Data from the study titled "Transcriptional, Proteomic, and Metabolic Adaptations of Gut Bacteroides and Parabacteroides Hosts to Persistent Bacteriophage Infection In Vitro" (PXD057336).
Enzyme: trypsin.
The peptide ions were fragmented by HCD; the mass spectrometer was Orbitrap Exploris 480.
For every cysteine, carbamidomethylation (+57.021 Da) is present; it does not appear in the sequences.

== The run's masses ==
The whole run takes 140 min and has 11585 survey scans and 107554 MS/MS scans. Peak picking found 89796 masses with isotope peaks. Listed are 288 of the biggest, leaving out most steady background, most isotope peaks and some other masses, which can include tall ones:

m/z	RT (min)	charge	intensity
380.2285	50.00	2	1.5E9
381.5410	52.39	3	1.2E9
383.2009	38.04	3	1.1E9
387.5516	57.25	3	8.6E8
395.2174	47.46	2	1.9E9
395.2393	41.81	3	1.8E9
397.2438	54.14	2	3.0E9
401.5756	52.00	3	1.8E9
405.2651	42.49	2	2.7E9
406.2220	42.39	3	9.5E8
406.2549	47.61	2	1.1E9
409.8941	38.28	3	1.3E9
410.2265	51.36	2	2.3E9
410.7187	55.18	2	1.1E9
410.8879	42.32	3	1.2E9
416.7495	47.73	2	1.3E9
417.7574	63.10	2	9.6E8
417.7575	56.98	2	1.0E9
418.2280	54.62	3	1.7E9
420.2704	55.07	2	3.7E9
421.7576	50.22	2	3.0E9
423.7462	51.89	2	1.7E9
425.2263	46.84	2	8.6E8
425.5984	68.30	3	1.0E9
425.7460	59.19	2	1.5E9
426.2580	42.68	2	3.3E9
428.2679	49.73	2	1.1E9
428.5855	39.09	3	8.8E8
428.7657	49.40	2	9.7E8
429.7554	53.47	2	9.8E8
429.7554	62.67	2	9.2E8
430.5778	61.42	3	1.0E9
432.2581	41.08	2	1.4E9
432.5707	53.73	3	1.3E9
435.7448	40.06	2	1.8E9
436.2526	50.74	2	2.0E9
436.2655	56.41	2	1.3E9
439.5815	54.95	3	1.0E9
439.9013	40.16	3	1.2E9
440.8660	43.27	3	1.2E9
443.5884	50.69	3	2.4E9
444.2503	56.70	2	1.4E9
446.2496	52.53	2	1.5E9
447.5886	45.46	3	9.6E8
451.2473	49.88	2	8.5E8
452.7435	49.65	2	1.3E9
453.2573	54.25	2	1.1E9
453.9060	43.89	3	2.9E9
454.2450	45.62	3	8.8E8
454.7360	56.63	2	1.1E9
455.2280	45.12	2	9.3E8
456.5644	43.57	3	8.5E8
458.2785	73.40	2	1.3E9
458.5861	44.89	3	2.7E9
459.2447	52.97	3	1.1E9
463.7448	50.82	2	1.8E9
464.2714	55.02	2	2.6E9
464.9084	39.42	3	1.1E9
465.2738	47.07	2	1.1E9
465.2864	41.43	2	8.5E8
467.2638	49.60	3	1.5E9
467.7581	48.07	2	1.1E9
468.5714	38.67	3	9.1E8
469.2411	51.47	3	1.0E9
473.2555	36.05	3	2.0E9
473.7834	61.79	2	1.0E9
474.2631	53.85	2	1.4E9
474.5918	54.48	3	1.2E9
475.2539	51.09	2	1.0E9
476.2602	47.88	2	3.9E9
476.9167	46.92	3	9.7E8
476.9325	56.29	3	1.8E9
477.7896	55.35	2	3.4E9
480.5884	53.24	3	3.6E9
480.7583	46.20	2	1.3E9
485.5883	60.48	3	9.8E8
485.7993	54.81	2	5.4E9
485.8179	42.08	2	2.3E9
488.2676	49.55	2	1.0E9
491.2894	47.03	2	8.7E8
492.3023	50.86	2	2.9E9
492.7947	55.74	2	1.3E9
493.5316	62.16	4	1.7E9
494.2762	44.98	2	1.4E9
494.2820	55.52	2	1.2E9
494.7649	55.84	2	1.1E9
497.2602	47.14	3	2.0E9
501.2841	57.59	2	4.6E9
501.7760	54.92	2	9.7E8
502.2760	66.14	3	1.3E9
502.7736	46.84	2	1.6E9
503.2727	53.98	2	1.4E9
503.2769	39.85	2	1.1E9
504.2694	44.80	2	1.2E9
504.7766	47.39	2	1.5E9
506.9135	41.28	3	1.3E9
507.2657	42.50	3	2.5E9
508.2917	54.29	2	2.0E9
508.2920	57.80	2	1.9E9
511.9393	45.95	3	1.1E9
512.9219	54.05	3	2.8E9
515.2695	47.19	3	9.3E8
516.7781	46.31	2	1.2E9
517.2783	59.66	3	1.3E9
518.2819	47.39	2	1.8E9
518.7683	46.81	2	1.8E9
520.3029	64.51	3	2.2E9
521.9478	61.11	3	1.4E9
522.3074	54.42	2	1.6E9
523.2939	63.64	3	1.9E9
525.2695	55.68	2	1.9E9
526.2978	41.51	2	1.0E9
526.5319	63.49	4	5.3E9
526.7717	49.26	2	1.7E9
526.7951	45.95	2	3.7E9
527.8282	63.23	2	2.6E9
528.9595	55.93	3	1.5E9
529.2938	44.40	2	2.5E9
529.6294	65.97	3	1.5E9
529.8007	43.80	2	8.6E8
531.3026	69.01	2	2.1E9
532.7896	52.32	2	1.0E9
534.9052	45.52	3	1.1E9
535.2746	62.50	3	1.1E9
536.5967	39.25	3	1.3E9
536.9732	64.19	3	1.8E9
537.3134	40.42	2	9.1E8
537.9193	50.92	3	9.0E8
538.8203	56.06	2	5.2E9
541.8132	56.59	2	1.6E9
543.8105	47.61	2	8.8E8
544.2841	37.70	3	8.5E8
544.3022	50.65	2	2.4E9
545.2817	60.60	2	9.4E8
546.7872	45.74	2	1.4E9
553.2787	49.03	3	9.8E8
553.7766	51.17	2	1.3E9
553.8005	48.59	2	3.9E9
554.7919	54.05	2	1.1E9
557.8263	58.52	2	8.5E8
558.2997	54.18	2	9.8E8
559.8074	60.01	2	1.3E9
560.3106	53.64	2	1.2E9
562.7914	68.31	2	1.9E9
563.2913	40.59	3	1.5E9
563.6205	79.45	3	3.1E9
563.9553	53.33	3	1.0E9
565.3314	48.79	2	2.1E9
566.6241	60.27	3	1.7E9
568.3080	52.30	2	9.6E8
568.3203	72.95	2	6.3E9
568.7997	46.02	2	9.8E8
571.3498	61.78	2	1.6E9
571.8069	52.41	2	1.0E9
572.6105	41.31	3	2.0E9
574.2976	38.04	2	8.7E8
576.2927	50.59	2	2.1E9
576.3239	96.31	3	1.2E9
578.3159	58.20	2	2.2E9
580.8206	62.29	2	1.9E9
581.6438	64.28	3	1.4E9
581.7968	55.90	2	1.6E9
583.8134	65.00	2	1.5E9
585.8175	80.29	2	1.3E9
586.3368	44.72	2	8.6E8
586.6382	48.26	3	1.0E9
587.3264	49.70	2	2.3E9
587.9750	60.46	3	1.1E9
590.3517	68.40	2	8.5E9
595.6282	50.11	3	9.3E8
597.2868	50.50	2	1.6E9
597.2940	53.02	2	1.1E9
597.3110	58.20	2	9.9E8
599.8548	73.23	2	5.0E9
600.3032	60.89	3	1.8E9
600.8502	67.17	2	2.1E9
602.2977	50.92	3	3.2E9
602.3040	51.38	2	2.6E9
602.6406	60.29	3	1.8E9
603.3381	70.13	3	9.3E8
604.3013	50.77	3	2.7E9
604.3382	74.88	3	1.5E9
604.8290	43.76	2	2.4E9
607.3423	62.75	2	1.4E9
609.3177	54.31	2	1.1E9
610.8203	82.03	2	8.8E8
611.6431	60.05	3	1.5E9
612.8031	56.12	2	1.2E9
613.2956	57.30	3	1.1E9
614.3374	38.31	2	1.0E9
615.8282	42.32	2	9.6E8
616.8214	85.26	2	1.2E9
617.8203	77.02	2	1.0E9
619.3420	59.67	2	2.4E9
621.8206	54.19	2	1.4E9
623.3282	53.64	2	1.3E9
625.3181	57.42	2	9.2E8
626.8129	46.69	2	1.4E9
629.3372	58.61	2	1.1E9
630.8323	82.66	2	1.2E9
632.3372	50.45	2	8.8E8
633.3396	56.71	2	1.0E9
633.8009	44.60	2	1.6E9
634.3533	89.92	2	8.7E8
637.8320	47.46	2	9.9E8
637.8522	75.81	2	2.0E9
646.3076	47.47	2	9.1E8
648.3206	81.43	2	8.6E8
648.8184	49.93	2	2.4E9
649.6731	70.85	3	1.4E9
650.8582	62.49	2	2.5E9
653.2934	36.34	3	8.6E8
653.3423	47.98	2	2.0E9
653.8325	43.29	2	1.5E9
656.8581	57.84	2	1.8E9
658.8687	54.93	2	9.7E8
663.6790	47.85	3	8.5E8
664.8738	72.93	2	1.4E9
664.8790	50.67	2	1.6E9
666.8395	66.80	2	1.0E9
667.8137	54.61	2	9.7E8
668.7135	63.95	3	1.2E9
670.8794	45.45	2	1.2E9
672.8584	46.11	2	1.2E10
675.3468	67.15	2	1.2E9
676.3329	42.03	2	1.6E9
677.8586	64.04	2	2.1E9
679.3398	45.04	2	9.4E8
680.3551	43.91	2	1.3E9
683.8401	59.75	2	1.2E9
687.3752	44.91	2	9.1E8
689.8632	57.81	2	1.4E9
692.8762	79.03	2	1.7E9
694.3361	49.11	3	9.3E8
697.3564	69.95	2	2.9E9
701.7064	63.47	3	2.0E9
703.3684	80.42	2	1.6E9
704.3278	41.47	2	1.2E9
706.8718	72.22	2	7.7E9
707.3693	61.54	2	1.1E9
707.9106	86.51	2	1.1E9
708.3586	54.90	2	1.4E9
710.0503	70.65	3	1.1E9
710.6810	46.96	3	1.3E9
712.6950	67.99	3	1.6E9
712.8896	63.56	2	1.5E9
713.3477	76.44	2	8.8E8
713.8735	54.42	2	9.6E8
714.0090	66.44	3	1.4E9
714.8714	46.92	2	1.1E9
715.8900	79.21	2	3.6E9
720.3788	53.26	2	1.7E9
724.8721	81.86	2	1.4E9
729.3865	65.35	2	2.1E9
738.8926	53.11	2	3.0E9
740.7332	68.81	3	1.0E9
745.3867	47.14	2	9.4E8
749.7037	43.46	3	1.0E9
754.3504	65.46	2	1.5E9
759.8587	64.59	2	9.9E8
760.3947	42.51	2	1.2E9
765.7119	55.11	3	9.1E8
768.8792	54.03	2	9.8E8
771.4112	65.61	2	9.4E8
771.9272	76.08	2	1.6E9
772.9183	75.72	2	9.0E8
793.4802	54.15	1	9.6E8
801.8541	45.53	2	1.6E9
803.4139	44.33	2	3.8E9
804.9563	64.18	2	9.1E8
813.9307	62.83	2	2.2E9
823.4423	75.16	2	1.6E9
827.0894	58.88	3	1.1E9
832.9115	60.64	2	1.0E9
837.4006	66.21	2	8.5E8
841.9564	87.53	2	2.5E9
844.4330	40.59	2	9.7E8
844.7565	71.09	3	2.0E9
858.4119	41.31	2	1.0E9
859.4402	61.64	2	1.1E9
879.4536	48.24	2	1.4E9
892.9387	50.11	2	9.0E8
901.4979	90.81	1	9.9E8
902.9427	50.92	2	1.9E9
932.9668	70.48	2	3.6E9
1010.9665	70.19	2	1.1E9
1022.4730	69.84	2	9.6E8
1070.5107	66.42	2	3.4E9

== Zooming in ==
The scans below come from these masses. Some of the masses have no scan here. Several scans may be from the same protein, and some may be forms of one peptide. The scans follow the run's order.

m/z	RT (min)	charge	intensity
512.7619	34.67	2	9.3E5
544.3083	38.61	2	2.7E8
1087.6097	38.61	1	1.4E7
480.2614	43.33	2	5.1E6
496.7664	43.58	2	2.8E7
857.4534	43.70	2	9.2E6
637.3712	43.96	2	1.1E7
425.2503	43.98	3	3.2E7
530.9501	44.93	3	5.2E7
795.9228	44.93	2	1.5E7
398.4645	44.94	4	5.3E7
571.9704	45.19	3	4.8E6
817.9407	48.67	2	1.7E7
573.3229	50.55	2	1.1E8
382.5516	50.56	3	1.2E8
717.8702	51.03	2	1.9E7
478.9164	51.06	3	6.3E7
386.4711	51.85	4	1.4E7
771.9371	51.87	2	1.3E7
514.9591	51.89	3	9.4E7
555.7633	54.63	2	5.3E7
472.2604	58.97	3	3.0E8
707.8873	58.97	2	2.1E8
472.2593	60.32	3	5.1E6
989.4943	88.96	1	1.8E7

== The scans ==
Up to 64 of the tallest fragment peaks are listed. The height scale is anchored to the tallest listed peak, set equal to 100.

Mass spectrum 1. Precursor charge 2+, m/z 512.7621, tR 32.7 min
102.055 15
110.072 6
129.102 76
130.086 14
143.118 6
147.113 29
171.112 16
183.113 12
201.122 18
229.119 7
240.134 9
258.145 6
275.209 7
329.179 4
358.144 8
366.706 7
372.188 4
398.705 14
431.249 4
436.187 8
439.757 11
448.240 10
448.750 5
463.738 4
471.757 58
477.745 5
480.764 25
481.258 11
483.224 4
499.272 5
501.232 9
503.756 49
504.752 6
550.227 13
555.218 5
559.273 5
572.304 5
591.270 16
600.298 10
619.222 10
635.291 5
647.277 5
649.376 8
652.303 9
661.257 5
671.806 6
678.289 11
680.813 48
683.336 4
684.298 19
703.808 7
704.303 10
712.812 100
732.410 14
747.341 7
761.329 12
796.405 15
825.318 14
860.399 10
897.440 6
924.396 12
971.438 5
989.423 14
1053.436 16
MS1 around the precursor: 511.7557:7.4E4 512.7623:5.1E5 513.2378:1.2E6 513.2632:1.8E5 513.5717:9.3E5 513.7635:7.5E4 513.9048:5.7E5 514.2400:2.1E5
Assignment: EVM(+15.99)NM(+15.99)LKK (confidence 0.99)
Source protein: Chaperone protein ClpB (clpB, A0A3E4KXN7, Bacteroides intestinalis)
Fragment assignments:
  102.055 a1
  129.102 y1-H2O
  130.086 y1-NH3
  147.113 y1
  201.122 a2
  229.119 b2
  275.209 y2
  358.144 b3-H2O
  366.706 y6-CH4SO++
  398.705 y6++
  448.240 y7++
  480.764 precursor-CH4SO++
  503.756 precursor-H2O++
  619.222 b5-H2O
  649.376 y5
  732.410 y6-CH4SO
  796.405 y6
  860.399 b7-H2O
Probably mixed in: LGGEKEVM(+15.99)QNCEK (3+, m/z 513.24): b2 171.112, y3 436.187, y4 550.227, y5 678.289, y6 825.318, y7 924.396, y8 1053.436

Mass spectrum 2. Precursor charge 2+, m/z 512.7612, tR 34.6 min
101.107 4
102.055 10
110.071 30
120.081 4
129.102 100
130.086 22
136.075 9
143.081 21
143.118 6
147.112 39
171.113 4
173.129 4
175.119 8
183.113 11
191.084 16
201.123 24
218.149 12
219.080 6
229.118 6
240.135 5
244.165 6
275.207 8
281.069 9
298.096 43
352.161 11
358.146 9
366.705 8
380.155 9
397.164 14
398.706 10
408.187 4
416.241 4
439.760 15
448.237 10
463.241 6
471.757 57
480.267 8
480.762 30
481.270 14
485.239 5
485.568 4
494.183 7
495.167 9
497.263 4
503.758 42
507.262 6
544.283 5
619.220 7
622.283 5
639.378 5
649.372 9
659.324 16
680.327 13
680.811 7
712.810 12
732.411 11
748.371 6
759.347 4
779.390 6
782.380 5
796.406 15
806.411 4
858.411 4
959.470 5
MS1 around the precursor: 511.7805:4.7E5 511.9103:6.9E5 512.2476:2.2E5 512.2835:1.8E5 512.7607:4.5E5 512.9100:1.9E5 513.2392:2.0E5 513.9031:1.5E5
The same precursor as scan 1, but 2 min later. Shared peaks include that scan's b2, y1, y2, y5, y6, y6++ and y7++.
Assignment: EVM(+15.99)NM(+15.99)LKK (confidence 0.99)
Source protein: Chaperone protein ClpB (clpB, A0A3E4KXN7, Bacteroides intestinalis)
Fragment assignments:
  101.107 Imm-K
  102.055 a1
  129.102 y1-H2O
  130.086 y1-NH3
  147.112 y1
  201.123 a2
  229.118 b2
  275.207 y2
  358.146 b3-H2O
  366.705 y6-CH4SO++
  398.706 y6++
  416.241 y7-CH4SO++
  448.237 y7++
  480.762 precursor-CH4SO++
  503.758 precursor-H2O++
  619.220 b5-H2O
  649.372 y5
  732.411 y6-CH4SO
  796.406 y6

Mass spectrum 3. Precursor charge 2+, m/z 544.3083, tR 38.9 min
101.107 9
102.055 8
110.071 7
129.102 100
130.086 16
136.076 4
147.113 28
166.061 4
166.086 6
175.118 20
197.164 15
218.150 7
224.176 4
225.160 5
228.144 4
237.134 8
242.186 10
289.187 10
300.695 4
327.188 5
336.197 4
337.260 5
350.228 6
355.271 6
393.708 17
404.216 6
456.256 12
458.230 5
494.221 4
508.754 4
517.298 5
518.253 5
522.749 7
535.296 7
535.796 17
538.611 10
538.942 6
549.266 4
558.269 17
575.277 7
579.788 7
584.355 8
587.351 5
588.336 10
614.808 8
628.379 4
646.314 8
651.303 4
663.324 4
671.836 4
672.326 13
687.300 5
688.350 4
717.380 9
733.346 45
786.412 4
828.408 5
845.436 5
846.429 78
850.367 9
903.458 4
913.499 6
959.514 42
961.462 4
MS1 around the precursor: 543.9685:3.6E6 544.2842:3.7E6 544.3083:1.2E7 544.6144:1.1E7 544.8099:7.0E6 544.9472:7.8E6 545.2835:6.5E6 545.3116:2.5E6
Assignment: KLLSQEVDR (confidence 0.99)
Source protein: Chaperone protein ClpB (clpB, A0A3E4KXN7, Bacteroides intestinalis)
Fragment assignments:
  101.107 a1
  102.055 Imm-E
  175.118 y1
  224.176 b2-H2O
  225.160 b2-NH3
  242.186 b2
  337.260 b3-H2O
  355.271 b3
  518.253 y4
  535.796 precursor-NH3++
  646.314 y5
  733.346 y6
  846.429 y7
  913.499 b8
  959.514 y8
Probably mixed in: ARLDKSDEEAINAAK (3+, m/z 544.28): y1 147.113, y2 218.150, b2 228.144, y3 289.187, b4 456.256, b5 584.355, y6 587.351, b7 786.412, y8 845.436

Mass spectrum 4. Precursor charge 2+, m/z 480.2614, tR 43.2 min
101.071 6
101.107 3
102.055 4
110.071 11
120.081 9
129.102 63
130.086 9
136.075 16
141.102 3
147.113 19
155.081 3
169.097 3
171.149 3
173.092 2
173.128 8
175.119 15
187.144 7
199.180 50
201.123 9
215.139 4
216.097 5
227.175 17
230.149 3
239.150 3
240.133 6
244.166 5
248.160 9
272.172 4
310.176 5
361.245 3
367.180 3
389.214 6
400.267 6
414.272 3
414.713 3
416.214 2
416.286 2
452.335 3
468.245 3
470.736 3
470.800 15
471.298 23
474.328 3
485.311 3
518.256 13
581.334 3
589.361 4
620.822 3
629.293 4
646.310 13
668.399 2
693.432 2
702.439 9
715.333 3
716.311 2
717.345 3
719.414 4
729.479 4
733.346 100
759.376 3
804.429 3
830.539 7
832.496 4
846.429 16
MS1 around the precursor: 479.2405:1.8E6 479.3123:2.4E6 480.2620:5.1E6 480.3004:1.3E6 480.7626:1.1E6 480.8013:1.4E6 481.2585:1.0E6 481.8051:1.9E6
Against scan 3, the neutral mass is about 128.09 Da lighter. The peaks in common include scan 3's y1, y4, y5, y6 and y7. Shifted by that mass: scan 3's b3 to 227.175 (b2 here).
Assignment: LLSQEVDR (confidence 0.99)
Source protein: Chaperone protein ClpB (clpB, A0A3E4KXN7, Bacteroides intestinalis)
Fragment assignments:
  101.071 Imm-Q
  102.055 Imm-E
  173.128 internal LS-CO
  175.119 y1
  199.180 a2
  201.123 internal LS
  216.097 internal SQ
  227.175 b2
  367.180 y6++
  389.214 y3
  414.713 y7-H2O++
  518.256 y4
  629.293 y5-NH3
  646.310 y5
  715.333 y6-H2O
  733.346 y6
  846.429 y7

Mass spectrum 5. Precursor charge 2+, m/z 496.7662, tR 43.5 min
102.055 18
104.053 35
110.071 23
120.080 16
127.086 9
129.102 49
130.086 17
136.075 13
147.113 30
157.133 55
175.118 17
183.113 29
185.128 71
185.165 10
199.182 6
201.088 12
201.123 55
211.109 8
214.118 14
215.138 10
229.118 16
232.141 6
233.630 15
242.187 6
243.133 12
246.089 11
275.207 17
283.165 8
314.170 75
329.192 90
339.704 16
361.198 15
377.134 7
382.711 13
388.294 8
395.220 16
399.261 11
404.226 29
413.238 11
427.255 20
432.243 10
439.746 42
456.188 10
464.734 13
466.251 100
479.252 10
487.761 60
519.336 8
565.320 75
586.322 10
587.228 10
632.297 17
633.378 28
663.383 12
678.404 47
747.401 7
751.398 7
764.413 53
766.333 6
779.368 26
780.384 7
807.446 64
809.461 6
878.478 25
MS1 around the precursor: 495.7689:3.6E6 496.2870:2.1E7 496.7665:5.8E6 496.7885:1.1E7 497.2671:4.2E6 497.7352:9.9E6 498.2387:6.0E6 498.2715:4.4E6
Compared with scan 2, the neutral mass is about 31.99 Da lighter. The peaks in common include that scan's b2, y1 and y2. Shifted by that mass, divided by the ion's charge: scan 2's y6 to 764.413, y6++ to 382.711, y7++ to 432.243.
Assignment: EVMNMLKK (confidence 0.99)
Source protein: Chaperone protein ClpB (clpB, A0A3E4KXN7, Bacteroides intestinalis)
Fragment assignments:
  102.055 a1
  104.053 Imm-M
  129.102 y1-H2O
  130.086 y1-NH3
  147.113 y1
  201.123 a2
  211.109 b2-H2O
  229.118 b2
  275.207 y2
  377.134 internal MNM
  382.711 y6++
  388.294 y3
  432.243 y7++
  456.188 b4-H2O
  487.761 precursor-H2O++
  519.336 y4
  587.228 b5-H2O
  633.378 y5
  764.413 y6
Probably mixed in: LAELVHPGR (2+, m/z 496.29): y1 175.118, b2 185.128, y2 232.141, b3 314.170, y3 329.192, b4 427.255, y4 466.251, y5 565.320, b6 663.383, y6 678.404, y7 807.446, y8 878.478

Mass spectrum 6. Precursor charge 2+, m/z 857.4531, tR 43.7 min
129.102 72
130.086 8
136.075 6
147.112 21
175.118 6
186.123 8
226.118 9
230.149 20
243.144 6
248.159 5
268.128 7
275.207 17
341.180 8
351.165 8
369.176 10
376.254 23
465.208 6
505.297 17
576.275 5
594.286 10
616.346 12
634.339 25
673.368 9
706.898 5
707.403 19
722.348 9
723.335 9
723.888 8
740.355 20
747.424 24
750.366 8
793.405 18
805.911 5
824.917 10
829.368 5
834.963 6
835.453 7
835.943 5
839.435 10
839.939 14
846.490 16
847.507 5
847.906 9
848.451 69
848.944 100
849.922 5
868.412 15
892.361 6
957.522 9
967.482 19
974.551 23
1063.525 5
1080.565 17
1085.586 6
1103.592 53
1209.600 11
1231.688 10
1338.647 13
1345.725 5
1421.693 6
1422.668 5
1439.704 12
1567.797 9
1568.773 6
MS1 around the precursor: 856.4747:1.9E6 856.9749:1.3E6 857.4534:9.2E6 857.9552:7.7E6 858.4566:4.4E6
Assignment: LN(-17.03)GTNKEQVIEETKK (confidence 0.70)
Source protein: Chaperone protein ClpB (clpB, A0A3E4KXN7, Bacteroides intestinalis), if the peptide is right
Fragment assignments:
  129.102 y1-H2O
  130.086 y1-NH3
  147.112 y1
  230.149 internal TK
  243.144 internal NK
  268.128 b3
  275.207 y2
  341.180 a4
  351.165 b4-H2O
  369.176 b4
  376.254 y3
  465.208 b5-H2O
  505.297 y4
  594.286 b6-NH3
  616.346 y10++
  634.339 y5
  673.368 y11++
  722.348 b7-H2O
  723.335 b7-NH3
  723.888 y12++
  740.355 b7
  747.424 y6
  846.490 y7
  848.451 precursor-H2O++
  848.944 precursor-NH3++
  868.412 b8
  957.522 y8-NH3
  967.482 b9
  974.551 y8
  1080.565 b10
  1085.586 y9-H2O
  1103.592 y9
  1209.600 b11
  1231.688 y10
  1338.647 b12
  1345.725 y11
  1421.693 b13-H2O
  1422.668 b13-NH3
  1439.704 b13
  1567.797 b14

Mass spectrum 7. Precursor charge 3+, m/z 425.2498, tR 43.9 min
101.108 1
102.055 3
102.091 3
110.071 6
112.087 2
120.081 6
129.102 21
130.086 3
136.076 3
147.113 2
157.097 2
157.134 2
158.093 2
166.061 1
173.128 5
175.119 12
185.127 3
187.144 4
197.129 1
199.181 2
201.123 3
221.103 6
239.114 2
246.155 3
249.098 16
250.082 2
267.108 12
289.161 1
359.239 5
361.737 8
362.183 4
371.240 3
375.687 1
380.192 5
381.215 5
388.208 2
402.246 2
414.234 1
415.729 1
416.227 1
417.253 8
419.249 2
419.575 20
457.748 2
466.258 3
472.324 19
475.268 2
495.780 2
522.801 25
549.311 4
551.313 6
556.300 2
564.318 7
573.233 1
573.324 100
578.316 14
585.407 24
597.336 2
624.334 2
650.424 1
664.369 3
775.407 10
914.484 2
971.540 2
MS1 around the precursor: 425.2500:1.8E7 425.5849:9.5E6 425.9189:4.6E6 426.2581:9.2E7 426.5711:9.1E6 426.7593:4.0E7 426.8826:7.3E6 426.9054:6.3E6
Assignment: KTIRPEFLNR (confidence 0.99)
Source protein: Chaperone protein ClpB (clpB, A0A3E4KXN7, Bacteroides intestinalis)
Fragment assignments:
  101.108 a1
  102.055 Imm-E
  112.087 Imm-R-NH3
  120.081 Imm-F
  158.093 y1-NH3
  175.119 y1
  289.161 y2
  371.240 internal TIR
  388.208 y6++
  402.246 y3
  419.249 precursor-H2O+++
  419.575 precursor-NH3+++
  457.748 y7-NH3++
  466.258 y7++
  522.801 y8++
  549.311 y4
  564.318 y9-H2O++
  573.324 y9++
  775.407 y6
  914.484 y7-NH3

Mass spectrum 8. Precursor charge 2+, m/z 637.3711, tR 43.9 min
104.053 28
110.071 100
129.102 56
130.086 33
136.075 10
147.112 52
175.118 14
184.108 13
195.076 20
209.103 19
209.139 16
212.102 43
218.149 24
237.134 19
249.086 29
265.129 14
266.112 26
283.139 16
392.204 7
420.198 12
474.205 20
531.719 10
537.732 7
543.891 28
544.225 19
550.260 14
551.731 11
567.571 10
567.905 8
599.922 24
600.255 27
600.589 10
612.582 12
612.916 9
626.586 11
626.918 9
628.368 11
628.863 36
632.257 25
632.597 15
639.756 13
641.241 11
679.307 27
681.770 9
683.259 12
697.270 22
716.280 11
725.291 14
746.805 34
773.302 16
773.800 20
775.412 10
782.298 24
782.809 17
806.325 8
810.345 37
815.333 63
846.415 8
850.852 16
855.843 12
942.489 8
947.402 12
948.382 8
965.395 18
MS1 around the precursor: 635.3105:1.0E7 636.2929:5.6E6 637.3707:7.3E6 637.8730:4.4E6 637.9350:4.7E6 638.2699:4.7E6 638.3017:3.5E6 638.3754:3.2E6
Assignment: unidentified

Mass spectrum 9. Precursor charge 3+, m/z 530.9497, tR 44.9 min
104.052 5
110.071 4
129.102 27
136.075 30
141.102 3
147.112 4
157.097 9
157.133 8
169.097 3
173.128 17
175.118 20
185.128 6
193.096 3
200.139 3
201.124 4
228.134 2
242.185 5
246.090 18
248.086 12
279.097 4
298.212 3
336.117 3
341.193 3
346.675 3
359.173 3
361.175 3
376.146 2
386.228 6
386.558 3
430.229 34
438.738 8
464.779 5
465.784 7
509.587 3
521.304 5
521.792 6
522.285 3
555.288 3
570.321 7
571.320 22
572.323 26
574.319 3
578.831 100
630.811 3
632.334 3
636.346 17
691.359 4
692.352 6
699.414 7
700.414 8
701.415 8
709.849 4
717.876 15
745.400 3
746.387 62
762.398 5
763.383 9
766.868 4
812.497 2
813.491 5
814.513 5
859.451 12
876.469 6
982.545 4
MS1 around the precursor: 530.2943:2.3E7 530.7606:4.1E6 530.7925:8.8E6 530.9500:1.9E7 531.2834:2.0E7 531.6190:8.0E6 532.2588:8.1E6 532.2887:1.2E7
Assignment: VGYDPEFGARPVKR (confidence 0.90)
Source protein: Chaperone protein ClpB (clpB, A0A3E4KXN7, Bacteroides intestinalis)
Fragment assignments:
  129.102 a2
  136.075 Imm-Y
  157.097 b2
  175.118 y1
  279.097 internal YD
  336.117 internal GYD
  376.146 internal YDP
  465.784 y8++
  521.304 y9-H2O++
  521.792 y9-NH3++
  570.321 y10-NH3++
  578.831 y10++
  636.346 y11++
  717.876 y12++
  746.387 y13++

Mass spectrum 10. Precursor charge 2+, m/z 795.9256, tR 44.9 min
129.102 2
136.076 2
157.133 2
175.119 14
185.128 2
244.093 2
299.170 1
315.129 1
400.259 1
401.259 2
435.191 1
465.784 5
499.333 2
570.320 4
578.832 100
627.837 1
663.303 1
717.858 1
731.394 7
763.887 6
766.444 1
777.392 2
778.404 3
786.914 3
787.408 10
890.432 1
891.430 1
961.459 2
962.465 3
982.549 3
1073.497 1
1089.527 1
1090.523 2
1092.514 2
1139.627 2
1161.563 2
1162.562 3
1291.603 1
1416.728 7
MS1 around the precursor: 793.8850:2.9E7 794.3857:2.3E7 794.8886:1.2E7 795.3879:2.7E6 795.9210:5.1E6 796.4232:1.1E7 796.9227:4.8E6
Same neutral mass as scan 9, in a different charge state and at about the same time. Recurring here: that scan's y1, y8++ and y10++.
Assignment: VGYDPEFGARPVKR (confidence 0.90)
Source protein: Chaperone protein ClpB (clpB, A0A3E4KXN7, Bacteroides intestinalis)
Fragment assignments:
  129.102 a2
  136.076 Imm-Y
  175.119 y1
  435.191 b4
  465.784 y8++
  499.333 y4
  570.320 y10-NH3++
  578.832 y10++
  627.837 y11-NH3++
  786.914 precursor-H2O++
  787.408 precursor-NH3++
  1092.514 b10
  1139.627 y10-NH3
  1416.728 b13

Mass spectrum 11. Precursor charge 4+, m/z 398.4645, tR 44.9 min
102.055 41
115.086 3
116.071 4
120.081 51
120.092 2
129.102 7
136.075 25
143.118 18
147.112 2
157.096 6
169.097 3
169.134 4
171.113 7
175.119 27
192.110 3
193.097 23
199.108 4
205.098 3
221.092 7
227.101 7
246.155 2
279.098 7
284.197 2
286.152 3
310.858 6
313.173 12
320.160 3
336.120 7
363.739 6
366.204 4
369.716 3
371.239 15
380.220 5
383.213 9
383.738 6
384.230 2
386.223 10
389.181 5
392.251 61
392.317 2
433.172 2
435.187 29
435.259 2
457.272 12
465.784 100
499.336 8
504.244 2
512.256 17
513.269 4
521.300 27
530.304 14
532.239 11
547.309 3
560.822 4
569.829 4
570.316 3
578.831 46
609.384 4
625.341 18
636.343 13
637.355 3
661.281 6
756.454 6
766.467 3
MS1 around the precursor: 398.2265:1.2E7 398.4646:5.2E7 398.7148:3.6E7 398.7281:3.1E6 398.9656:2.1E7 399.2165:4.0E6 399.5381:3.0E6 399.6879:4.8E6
The same neutral mass as scan 9, at another charge and at about the same time. The peaks in common include scan 9's b2, y1, y8++, y10++ and y11++.
Assignment: VGYDPEFGARPVKR (confidence 0.99)
Source protein: Chaperone protein ClpB (clpB, A0A3E4KXN7, Bacteroides intestinalis)
Fragment assignments:
  102.055 Imm-E
  120.081 Imm-F
  129.102 a2
  136.075 Imm-Y
  157.096 b2
  175.119 y1
  193.097 internal GY-CO
  199.108 internal PE-CO
  205.098 internal FG
  221.092 internal GY
  227.101 internal PE
  279.098 internal YD
  310.858 y8+++
  320.160 b3
  336.120 internal GYD
  363.739 y6++
  383.738 y7-NH3++
  386.223 y10+++
  392.251 y7++
  433.172 internal GYDP
  435.187 b4
  457.272 y8-NH3++
  465.784 y8++
  499.336 y4
  504.244 a5
  521.300 y9-H2O++
  530.304 y9++
  532.239 b5
  569.829 y10-H2O++
  570.316 y10-NH3++
  578.831 y10++
  636.343 y11++
  661.281 b6
  766.467 y7-NH3

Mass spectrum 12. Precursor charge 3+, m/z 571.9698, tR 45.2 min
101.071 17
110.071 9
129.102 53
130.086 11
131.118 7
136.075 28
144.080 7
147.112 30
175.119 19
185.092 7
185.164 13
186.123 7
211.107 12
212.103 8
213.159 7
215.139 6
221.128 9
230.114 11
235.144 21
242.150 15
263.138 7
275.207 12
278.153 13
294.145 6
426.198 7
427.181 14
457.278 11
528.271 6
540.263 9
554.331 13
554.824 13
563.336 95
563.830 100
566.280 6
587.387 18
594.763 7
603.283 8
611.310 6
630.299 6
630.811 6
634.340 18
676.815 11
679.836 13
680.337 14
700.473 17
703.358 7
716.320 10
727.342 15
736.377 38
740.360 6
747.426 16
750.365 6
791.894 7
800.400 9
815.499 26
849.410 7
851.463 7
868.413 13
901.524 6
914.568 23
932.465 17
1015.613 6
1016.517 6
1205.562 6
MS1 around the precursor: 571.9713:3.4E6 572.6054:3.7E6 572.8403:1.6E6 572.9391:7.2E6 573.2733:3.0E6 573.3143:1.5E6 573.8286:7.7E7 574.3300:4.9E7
Assignment: LN(-17.03)GTNKEQVIEETKK (confidence 0.25); else LNGTN(-17.03)KEQVIEETKK (confidence 0.10)
These differ only in where the modification sits.
Source protein: Chaperone protein ClpB (clpB, A0A3E4KXN7, Bacteroides intestinalis), if the peptide is right
Fragment assignments (best match):
  101.071 Imm-Q
  129.102 y1-H2O
  130.086 y1-NH3
  147.112 y1
  211.107 b2
  275.207 y2
  426.198 b8-NH3++
  611.310 b6
  634.340 y5
  740.360 b7
  747.426 y6
  868.413 b8

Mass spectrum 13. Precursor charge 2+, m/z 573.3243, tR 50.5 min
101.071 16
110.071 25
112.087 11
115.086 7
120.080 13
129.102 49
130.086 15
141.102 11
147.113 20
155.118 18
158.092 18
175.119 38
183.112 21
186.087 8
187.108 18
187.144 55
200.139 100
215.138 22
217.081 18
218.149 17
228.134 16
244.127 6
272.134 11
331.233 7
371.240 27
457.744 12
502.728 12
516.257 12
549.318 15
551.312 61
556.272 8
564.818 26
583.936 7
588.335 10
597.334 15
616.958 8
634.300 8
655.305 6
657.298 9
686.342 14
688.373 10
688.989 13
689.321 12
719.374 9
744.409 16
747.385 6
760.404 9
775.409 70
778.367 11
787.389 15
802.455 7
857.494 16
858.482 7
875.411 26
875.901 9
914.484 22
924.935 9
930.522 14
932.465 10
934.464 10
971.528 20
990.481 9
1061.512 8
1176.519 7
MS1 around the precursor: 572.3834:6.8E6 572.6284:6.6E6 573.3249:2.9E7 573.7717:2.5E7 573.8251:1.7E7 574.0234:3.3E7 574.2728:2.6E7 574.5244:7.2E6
Relative to scan 7, the neutral mass is about 128.09 Da lighter. Shared peaks include scan 7's y1, y4 and y6.
Assignment: TIRPEFLNR (confidence 0.99)
Source protein: Chaperone protein ClpB (clpB, A0A3E4KXN7, Bacteroides intestinalis)
Fragment assignments:
  112.087 Imm-R-NH3
  120.080 Imm-F
  158.092 y1-NH3
  175.119 y1
  187.144 a2
  215.138 b2
  272.134 y2-NH3
  371.240 b3
  457.744 y7-NH3++
  549.318 y4
  564.818 precursor-NH3++
  597.334 b5
  744.409 b6
  775.409 y6
  857.494 b7
  914.484 y7-NH3
  971.528 b8

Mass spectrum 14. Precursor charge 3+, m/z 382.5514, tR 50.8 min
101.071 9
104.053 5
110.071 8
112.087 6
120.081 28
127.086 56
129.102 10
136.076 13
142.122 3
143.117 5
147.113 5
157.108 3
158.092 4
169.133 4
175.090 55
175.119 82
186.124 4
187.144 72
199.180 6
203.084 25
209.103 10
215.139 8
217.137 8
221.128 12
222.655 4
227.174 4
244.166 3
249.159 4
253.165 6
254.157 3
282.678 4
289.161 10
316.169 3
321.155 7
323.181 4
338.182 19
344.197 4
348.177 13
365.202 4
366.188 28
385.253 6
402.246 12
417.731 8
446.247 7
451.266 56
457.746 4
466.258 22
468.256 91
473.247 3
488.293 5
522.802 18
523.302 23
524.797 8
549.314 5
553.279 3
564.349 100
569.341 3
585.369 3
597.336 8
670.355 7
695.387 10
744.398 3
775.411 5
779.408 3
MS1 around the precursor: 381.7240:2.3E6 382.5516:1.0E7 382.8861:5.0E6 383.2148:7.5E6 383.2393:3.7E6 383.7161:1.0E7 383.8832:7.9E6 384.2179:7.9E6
Same neutral mass as scan 13, in a different charge state and at about the same time. Recurring here: that scan's b2, b5, b6, y1, y4 and y6.
Assignment: TIRPEFLNR (confidence 0.99)
Source protein: Chaperone protein ClpB (clpB, A0A3E4KXN7, Bacteroides intestinalis)
Fragment assignments:
  112.087 Imm-R-NH3
  120.081 Imm-F
  157.108 y1-H2O
  158.092 y1-NH3
  175.119 y1
  186.124 b3++
  187.144 a2
  215.139 b2
  289.161 y2
  402.246 y3
  451.266 b4-NH3
  457.746 y7-NH3++
  466.258 y7++
  522.802 y8++
  523.302 y8++ M+1
  549.314 y4
  569.341 a5
  597.336 b5
  744.398 b6
  775.411 y6

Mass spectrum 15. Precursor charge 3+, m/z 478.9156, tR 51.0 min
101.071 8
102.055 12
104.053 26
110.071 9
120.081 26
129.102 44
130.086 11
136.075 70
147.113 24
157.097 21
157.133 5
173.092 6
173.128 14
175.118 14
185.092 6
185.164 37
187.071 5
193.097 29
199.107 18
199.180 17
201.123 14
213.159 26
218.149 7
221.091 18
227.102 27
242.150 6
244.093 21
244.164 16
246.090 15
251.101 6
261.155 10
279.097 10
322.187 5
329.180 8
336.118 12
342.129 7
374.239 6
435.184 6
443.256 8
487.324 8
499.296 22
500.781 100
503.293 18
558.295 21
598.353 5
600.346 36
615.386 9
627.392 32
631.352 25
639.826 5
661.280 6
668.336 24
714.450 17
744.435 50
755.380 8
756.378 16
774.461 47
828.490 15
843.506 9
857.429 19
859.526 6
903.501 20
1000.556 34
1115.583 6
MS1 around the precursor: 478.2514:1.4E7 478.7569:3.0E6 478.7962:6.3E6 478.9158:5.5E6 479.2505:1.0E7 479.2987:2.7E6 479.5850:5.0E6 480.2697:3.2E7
Compared with scan 9, the neutral mass is about 156.10 Da lighter. Recurring here: scan 9's b2. Shifted by that mass, divided by the ion's charge: scan 9's y10++ to 500.781 (y9++ here), y11++ to 558.295 (y10++ here), y12++ to 639.826 (y11++ here), y13++ to 668.336 (y12++ here).
Assignment: VGYDPEFGARPVK (confidence 0.99)
Source protein: Chaperone protein ClpB (clpB, A0A3E4KXN7, Bacteroides intestinalis)
Fragment assignments:
  102.055 Imm-E
  120.081 Imm-F
  129.102 a2
  130.086 y1-NH3
  136.075 Imm-Y
  147.113 y1
  157.097 b2
  193.097 internal GY-CO
  199.107 internal PE-CO
  221.091 internal GY
  227.102 internal PE
  251.101 internal YD-CO
  279.097 internal YD
  336.118 internal GYD
  342.129 internal DPE
  435.184 b4
  500.781 y9++
  558.295 y10++
  627.392 y6
  639.826 y11++
  661.280 b6
  668.336 y12++
  774.461 y7
  903.501 y8
  1000.556 y9
  1115.583 y10
Probably mixed in: IVIQSIQR (2+, m/z 478.80): y1 175.118, b2 213.159, y4 503.293, y5 631.352, y6 744.435, y7 843.506

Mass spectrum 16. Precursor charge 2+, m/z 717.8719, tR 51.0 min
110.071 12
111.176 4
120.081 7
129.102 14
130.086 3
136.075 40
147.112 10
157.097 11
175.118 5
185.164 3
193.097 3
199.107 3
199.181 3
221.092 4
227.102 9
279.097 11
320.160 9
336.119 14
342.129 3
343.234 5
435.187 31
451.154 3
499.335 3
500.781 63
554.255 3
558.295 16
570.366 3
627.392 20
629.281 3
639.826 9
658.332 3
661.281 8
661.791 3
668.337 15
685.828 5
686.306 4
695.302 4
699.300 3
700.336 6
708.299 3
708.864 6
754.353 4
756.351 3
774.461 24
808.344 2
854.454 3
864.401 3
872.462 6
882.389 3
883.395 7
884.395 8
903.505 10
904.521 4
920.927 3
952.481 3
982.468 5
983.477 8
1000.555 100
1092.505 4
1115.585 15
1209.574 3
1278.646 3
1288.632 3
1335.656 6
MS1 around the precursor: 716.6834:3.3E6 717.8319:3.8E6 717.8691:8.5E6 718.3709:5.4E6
Same neutral mass as scan 15, at another charge and at about the same time. Recurring here: scan 15's y7, y8, y9, y9++, y10, y10++, y11++ and y12++.
Assignment: VGYDPEFGARPVK (confidence 0.99)
Source protein: Chaperone protein ClpB (clpB, A0A3E4KXN7, Bacteroides intestinalis)
Fragment assignments:
  120.081 Imm-F
  129.102 a2
  130.086 y1-NH3
  136.075 Imm-Y
  147.112 y1
  157.097 b2
  193.097 internal GY-CO
  199.107 internal PE-CO
  221.092 internal GY
  227.102 internal PE
  279.097 internal YD
  320.160 b3
  336.119 internal GYD
  342.129 internal DPE
  343.234 y3
  435.187 b4
  499.335 y4
  500.781 y9++
  558.295 y10++
  570.366 y5
  627.392 y6
  639.826 y11++
  658.332 internal PEFGAR
  661.281 b6
  668.337 y12++
  708.864 precursor-H2O++
  774.461 y7
  808.344 b7
  903.505 y8
  1000.555 y9
  1092.505 b10
  1115.585 y10
  1278.646 y11
  1288.632 b12
  1335.656 y12

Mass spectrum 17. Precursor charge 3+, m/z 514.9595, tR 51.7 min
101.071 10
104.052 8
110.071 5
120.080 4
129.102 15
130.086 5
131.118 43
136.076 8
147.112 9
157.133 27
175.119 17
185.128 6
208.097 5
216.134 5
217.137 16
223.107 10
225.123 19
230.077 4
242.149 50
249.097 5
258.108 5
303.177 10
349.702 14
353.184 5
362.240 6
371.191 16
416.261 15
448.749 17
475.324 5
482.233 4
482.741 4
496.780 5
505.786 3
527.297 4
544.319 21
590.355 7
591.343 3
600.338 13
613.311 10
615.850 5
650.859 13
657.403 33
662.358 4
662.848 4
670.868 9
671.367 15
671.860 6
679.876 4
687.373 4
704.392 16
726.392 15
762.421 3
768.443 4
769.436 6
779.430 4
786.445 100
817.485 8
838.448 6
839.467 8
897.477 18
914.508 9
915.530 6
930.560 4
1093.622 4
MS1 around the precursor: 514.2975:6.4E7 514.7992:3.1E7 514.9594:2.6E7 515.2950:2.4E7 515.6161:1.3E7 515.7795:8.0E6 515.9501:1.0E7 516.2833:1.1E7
Assignment: AIQHYLLNDLSKK (confidence 0.99)
Source protein: Chaperone protein ClpB (clpB, A0A3E4KXN7, Bacteroides intestinalis)
Fragment assignments:
  101.071 Imm-Q
  110.071 Imm-H
  129.102 y1-H2O
  130.086 y1-NH3
  136.076 Imm-Y
  147.112 y1
  157.133 a2
  185.128 b2
  362.240 y3
  475.324 y4
  527.297 internal HYLL
  590.355 y5
  613.311 b5
  615.850 y10++
  670.868 y11-H2O++
  671.367 y11-NH3++
  679.876 y11++
  687.373 y6-NH3
  704.392 y6
  726.392 b6
  817.485 y7
  839.467 b7
  930.560 y8
  1093.622 y9

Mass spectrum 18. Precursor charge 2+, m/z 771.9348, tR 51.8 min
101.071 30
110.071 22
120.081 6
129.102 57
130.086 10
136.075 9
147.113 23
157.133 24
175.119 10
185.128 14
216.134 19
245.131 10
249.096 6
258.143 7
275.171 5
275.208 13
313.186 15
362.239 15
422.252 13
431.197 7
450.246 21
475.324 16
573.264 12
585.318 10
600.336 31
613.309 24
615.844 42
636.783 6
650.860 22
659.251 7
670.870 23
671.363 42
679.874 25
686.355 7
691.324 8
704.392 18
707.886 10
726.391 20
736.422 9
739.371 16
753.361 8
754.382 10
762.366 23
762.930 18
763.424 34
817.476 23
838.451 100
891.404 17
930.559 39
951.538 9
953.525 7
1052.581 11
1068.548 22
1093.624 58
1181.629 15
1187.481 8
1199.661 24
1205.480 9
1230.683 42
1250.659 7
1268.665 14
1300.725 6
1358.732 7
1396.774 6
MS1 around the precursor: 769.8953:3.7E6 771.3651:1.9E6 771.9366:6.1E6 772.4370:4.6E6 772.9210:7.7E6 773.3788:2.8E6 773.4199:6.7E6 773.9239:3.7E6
Same neutral mass as scan 17, in a different charge state and at about the same time. Recurring here: that scan's y3, y4, y6, y7, y8, y9, y10++ and y11++.
Assignment: AIQHYLLNDLSKK (confidence 0.99)
Source protein: Chaperone protein ClpB (clpB, A0A3E4KXN7, Bacteroides intestinalis)
Fragment assignments:
  101.071 Imm-Q
  110.071 Imm-H
  129.102 y1-H2O
  130.086 y1-NH3
  136.075 Imm-Y
  147.113 y1
  157.133 a2
  185.128 b2
  216.134 internal SK
  275.208 y2
  313.186 b3
  362.239 y3
  422.252 a4
  450.246 b4
  475.324 y4
  585.318 a5
  613.309 b5
  615.844 y10++
  670.870 y11-H2O++
  671.363 y11-NH3++
  679.874 y11++
  704.392 y6
  726.391 b6
  736.422 y12++
  762.930 precursor-H2O++
  763.424 precursor-NH3++
  817.476 y7
  930.559 y8
  953.525 b8
  1068.548 b9
  1093.624 y9
  1181.629 b10
  1230.683 y10
  1250.659 b11-H2O
  1268.665 b11
  1358.732 y11

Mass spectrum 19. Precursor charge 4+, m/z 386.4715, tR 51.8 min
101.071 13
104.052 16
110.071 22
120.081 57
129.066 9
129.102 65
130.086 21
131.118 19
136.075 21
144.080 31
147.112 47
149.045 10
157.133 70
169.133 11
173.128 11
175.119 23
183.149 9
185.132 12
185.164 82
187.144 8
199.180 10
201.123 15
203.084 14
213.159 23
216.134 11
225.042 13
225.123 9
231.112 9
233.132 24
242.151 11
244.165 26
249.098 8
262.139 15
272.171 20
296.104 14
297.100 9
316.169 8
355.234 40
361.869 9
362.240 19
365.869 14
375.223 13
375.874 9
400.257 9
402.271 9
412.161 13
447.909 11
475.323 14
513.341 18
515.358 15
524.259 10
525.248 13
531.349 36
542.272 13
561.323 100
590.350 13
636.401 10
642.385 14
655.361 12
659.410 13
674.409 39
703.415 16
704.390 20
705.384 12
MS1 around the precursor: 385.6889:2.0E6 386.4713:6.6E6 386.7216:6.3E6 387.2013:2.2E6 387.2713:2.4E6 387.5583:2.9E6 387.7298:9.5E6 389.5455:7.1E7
Same neutral mass as scan 17, at another charge and at about the same time. Recurring here: scan 17's y1, y3, y4, y5 and y6.
Assignment: AIQHYLLNDLSKK (confidence 0.99)
Source protein: Chaperone protein ClpB (clpB, A0A3E4KXN7, Bacteroides intestinalis)
Fragment assignments:
  101.071 Imm-Q
  110.071 Imm-H
  129.102 y1-H2O
  130.086 y1-NH3
  136.075 Imm-Y
  147.112 y1
  157.133 a2
  362.240 y3
  475.323 y4
  590.350 y5
  704.390 y6

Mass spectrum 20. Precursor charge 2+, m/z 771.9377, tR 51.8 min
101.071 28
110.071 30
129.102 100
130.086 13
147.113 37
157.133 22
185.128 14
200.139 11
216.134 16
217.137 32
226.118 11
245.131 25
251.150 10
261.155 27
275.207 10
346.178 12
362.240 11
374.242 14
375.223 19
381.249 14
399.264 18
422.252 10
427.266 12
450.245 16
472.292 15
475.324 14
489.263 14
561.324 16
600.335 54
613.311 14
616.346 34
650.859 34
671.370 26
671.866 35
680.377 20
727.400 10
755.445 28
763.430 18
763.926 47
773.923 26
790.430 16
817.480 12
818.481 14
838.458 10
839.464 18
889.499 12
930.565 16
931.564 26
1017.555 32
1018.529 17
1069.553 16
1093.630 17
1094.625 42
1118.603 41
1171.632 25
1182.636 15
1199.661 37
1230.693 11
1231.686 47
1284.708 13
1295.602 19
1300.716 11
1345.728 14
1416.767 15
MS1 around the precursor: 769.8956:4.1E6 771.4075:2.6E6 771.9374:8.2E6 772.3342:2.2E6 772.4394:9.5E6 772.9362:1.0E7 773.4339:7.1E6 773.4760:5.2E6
The same neutral mass as scan 19, at another charge and at about the same time. Shared peaks include scan 19's y1, y3 and y4.
Assignment: AIQHYLLNDLSKK (confidence 0.99)
Source protein: Chaperone protein ClpB (clpB, A0A3E4KXN7, Bacteroides intestinalis)
Fragment assignments:
  101.071 Imm-Q
  110.071 Imm-H
  129.102 y1-H2O
  130.086 y1-NH3
  147.113 y1
  157.133 a2
  185.128 b2
  275.207 y2
  362.240 y3
  422.252 a4
  450.245 b4
  475.324 y4
  613.311 b5
  671.370 y11-NH3++
  671.866 y11-NH3++ M+1
  763.430 precursor-NH3++
  817.480 y7
  839.464 b7
  930.565 y8
  1093.630 y9
  1230.693 y10

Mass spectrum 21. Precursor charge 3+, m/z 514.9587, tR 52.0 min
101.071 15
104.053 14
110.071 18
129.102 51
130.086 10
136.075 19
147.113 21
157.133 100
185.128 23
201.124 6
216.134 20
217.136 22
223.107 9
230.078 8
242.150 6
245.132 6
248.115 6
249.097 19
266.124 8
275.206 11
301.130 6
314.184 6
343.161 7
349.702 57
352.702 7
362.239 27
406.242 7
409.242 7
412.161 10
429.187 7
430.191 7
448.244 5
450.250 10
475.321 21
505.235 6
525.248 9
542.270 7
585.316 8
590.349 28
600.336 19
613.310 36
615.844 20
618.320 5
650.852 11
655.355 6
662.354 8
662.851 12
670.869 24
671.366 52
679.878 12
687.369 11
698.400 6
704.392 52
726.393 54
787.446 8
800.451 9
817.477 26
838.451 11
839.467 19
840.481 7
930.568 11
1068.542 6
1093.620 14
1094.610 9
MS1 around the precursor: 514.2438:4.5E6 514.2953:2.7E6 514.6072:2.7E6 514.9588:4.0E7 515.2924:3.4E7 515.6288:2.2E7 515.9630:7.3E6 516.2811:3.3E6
Same neutral mass as scan 18, in a different charge state and at about the same time. Shared peaks include scan 18's y3, y4, y6, y7, y8, y9, y10++ and y11++.
Assignment: AIQHYLLNDLSKK (confidence 0.99)
Source protein: Chaperone protein ClpB (clpB, A0A3E4KXN7, Bacteroides intestinalis)
Fragment assignments:
  101.071 Imm-Q
  110.071 Imm-H
  129.102 y1-H2O
  130.086 y1-NH3
  136.075 Imm-Y
  147.113 y1
  157.133 a2
  185.128 b2
  201.124 internal LS
  216.134 internal SK
  230.078 internal ND
  242.150 internal IQ
  266.124 internal QH
  275.206 y2
  301.130 internal HY
  343.161 internal LND
  352.702 y6++
  362.239 y3
  409.242 y7++
  429.187 internal QHY
  430.191 internal NDLS
  450.250 b4
  475.321 y4
  542.270 internal IQHY
  585.316 a5
  590.349 y5
  613.310 b5
  615.844 y10++
  670.869 y11-H2O++
  671.366 y11-NH3++
  679.878 y11++
  687.369 y6-NH3
  698.400 a6
  704.392 y6
  726.393 b6
  800.451 y7-NH3
  817.477 y7
  839.467 b7
  930.568 y8
  1068.542 b9
  1093.620 y9

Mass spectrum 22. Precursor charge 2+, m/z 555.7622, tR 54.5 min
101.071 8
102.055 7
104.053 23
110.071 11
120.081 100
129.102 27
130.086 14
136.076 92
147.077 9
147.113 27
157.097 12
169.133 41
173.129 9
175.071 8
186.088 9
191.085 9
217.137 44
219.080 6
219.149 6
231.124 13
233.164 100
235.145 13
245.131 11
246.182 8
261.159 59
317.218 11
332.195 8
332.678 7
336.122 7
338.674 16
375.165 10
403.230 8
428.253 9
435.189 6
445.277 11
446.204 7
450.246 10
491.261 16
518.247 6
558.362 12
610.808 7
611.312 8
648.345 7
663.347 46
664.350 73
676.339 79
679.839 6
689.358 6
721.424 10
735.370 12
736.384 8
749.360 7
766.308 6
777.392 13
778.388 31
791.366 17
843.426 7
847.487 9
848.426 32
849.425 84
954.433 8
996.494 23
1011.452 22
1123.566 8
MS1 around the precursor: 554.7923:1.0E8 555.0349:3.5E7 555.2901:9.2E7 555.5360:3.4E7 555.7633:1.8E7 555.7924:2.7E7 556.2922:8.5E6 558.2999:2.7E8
Compared with scan 15, this peptide measures about 324.22 Da lighter. The peaks in common include that scan's b2 and b4. Shifted by that mass, divided by the ion's charge: scan 15's y7 to 450.246 (y4 here), y9 to 676.339 (y6 here), y9++ to 338.674 (y6++ here), y10 to 791.366 (y7 here).
Assignment: VGYDPEFGAR (confidence 0.99)
Source protein: Chaperone protein ClpB (clpB, A0A3E4KXN7, Bacteroides intestinalis)
Fragment assignments:
  102.055 Imm-E
  120.081 Imm-F
  129.102 a2
  136.076 Imm-Y
  157.097 b2
  338.674 y6++
  435.189 b4
  450.246 y4
  676.339 y6
  791.366 y7
  954.433 y8
  1011.452 y9

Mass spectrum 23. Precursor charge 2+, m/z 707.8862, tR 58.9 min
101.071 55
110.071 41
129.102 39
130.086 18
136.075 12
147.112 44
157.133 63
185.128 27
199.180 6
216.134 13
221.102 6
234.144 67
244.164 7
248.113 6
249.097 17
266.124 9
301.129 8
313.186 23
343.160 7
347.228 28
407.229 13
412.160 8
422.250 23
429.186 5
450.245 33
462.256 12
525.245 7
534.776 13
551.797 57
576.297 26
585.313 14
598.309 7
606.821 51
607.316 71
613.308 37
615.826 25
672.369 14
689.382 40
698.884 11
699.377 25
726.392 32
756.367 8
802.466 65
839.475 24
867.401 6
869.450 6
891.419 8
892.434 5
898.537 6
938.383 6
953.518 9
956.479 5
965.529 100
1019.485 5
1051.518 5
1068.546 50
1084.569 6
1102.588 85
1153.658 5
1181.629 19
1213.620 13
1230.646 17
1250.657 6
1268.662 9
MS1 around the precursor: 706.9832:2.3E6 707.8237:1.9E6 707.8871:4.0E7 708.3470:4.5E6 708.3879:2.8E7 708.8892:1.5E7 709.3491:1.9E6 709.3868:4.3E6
Compared with scan 21, the neutral mass is about 128.10 Da lighter. Recurring here: scan 21's b2, b4, b5, b6, b7, b9 and y1. Shifted by that mass: that scan's y3 to 234.144 (y2 here), y4 to 347.228 (y3 here), y5 to 462.256 (y4 here), y6 to 576.297 (y5 here), y7 to 689.382 (y6 here).
Assignment: AIQHYLLNDLSK (confidence 0.99)
Source protein: Chaperone protein ClpB (clpB, A0A3E4KXN7, Bacteroides intestinalis)
Fragment assignments:
  101.071 Imm-Q
  110.071 Imm-H
  129.102 y1-H2O
  130.086 y1-NH3
  136.075 Imm-Y
  147.112 y1
  157.133 a2
  185.128 b2
  216.134 y2-H2O
  234.144 y2
  266.124 internal QH
  301.129 internal HY
  313.186 b3
  343.160 internal LND
  347.228 y3
  422.250 a4
  429.186 internal QHY
  450.245 b4
  462.256 y4
  534.776 b9++
  551.797 y9++
  576.297 y5
  585.313 a5
  606.821 y10-H2O++
  607.316 y10-NH3++
  613.308 b5
  615.826 y10++
  672.369 y11++
  689.382 y6
  698.884 precursor-H2O++
  699.377 precursor-NH3++
  726.392 b6
  802.466 y7
  839.475 b7
  953.518 b8
  965.529 y8
  1051.518 b9-NH3
  1068.546 b9
  1084.569 y9-H2O
  1102.588 y9
  1181.629 b10
  1213.620 y10-NH3
  1230.646 y10
  1250.657 b11-H2O
  1268.662 b11

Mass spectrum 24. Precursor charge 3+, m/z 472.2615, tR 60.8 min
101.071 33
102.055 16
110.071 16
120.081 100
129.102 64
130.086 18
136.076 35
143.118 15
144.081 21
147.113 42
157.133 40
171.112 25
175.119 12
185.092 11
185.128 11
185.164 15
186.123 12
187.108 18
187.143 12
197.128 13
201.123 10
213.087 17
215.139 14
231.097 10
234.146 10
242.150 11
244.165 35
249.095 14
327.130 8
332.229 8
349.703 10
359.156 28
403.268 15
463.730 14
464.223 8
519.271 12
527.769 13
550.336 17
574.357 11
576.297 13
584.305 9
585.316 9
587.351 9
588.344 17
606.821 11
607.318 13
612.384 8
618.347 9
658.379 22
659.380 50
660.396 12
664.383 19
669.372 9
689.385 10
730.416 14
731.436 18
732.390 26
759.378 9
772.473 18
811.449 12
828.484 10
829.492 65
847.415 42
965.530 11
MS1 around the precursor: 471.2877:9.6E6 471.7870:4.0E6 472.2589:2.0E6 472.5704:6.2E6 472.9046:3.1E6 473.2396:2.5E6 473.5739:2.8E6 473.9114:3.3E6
Same neutral mass as scan 23, at another charge, but 2 min later. Recurring here: scan 23's b2, y1, y2, y5, y6 and y8.
Assignment: AIQHYLLNDLSK (confidence 0.99)
Source protein: Chaperone protein ClpB (clpB, A0A3E4KXN7, Bacteroides intestinalis)
Fragment assignments:
  101.071 Imm-Q
  110.071 Imm-H
  129.102 y1-H2O
  130.086 y1-NH3
  136.076 Imm-Y
  147.113 y1
  157.133 a2
  185.128 b2
  234.146 y2
  576.297 y5
  606.821 y10-H2O++
  607.318 y10-NH3++
  689.385 y6
  965.530 y8
Probably mixed in: M(+15.99)TIDQFNFAGKK (3+, m/z 472.57): y3 332.229, y4 403.268, y5 550.336, y7 811.449

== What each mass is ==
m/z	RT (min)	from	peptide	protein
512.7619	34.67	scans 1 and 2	EVM(+15.99)NM(+15.99)LKK	clpB
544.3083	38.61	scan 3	KLLSQEVDR	clpB
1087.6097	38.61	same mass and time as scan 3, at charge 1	KLLSQEVDR	clpB
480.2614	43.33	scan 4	LLSQEVDR	clpB
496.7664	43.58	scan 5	EVMNMLKK	clpB
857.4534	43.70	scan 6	LN(-17.03)GTNKEQVIEETKK (uncertain)	clpB, if the peptide is right
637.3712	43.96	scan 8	unassigned	-
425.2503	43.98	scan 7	KTIRPEFLNR	clpB
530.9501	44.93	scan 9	VGYDPEFGARPVKR	clpB
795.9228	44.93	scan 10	VGYDPEFGARPVKR	clpB
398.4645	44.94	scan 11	VGYDPEFGARPVKR	clpB
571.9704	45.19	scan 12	LN(-17.03)GTNKEQVIEETKK (only a guess)	clpB, if the peptide is right
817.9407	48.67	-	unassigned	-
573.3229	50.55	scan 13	TIRPEFLNR	clpB
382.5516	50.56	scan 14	TIRPEFLNR	clpB
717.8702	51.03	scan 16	VGYDPEFGARPVK	clpB
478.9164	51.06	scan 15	VGYDPEFGARPVK	clpB
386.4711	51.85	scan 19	AIQHYLLNDLSKK	clpB
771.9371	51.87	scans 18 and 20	AIQHYLLNDLSKK	clpB
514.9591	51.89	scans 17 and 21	AIQHYLLNDLSKK	clpB
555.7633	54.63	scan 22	VGYDPEFGAR	clpB
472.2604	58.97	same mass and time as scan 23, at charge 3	AIQHYLLNDLSK	clpB
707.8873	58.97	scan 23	AIQHYLLNDLSK	clpB
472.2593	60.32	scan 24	AIQHYLLNDLSK	clpB
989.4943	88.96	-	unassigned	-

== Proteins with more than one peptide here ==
- Scans 1, 2, 3, 4, 5, 7, 9, 10, 11, 13, 14, 15, 16, 17, 18, 19, 20, 21, 22, 23 and 24: 10 peptides of Chaperone protein ClpB (clpB, A0A3E4KXN7, Bacteroides intestinalis). These scans cover residues 745-761 and 811-845 of its 862 residues. Scans 6 and 12 may belong here too.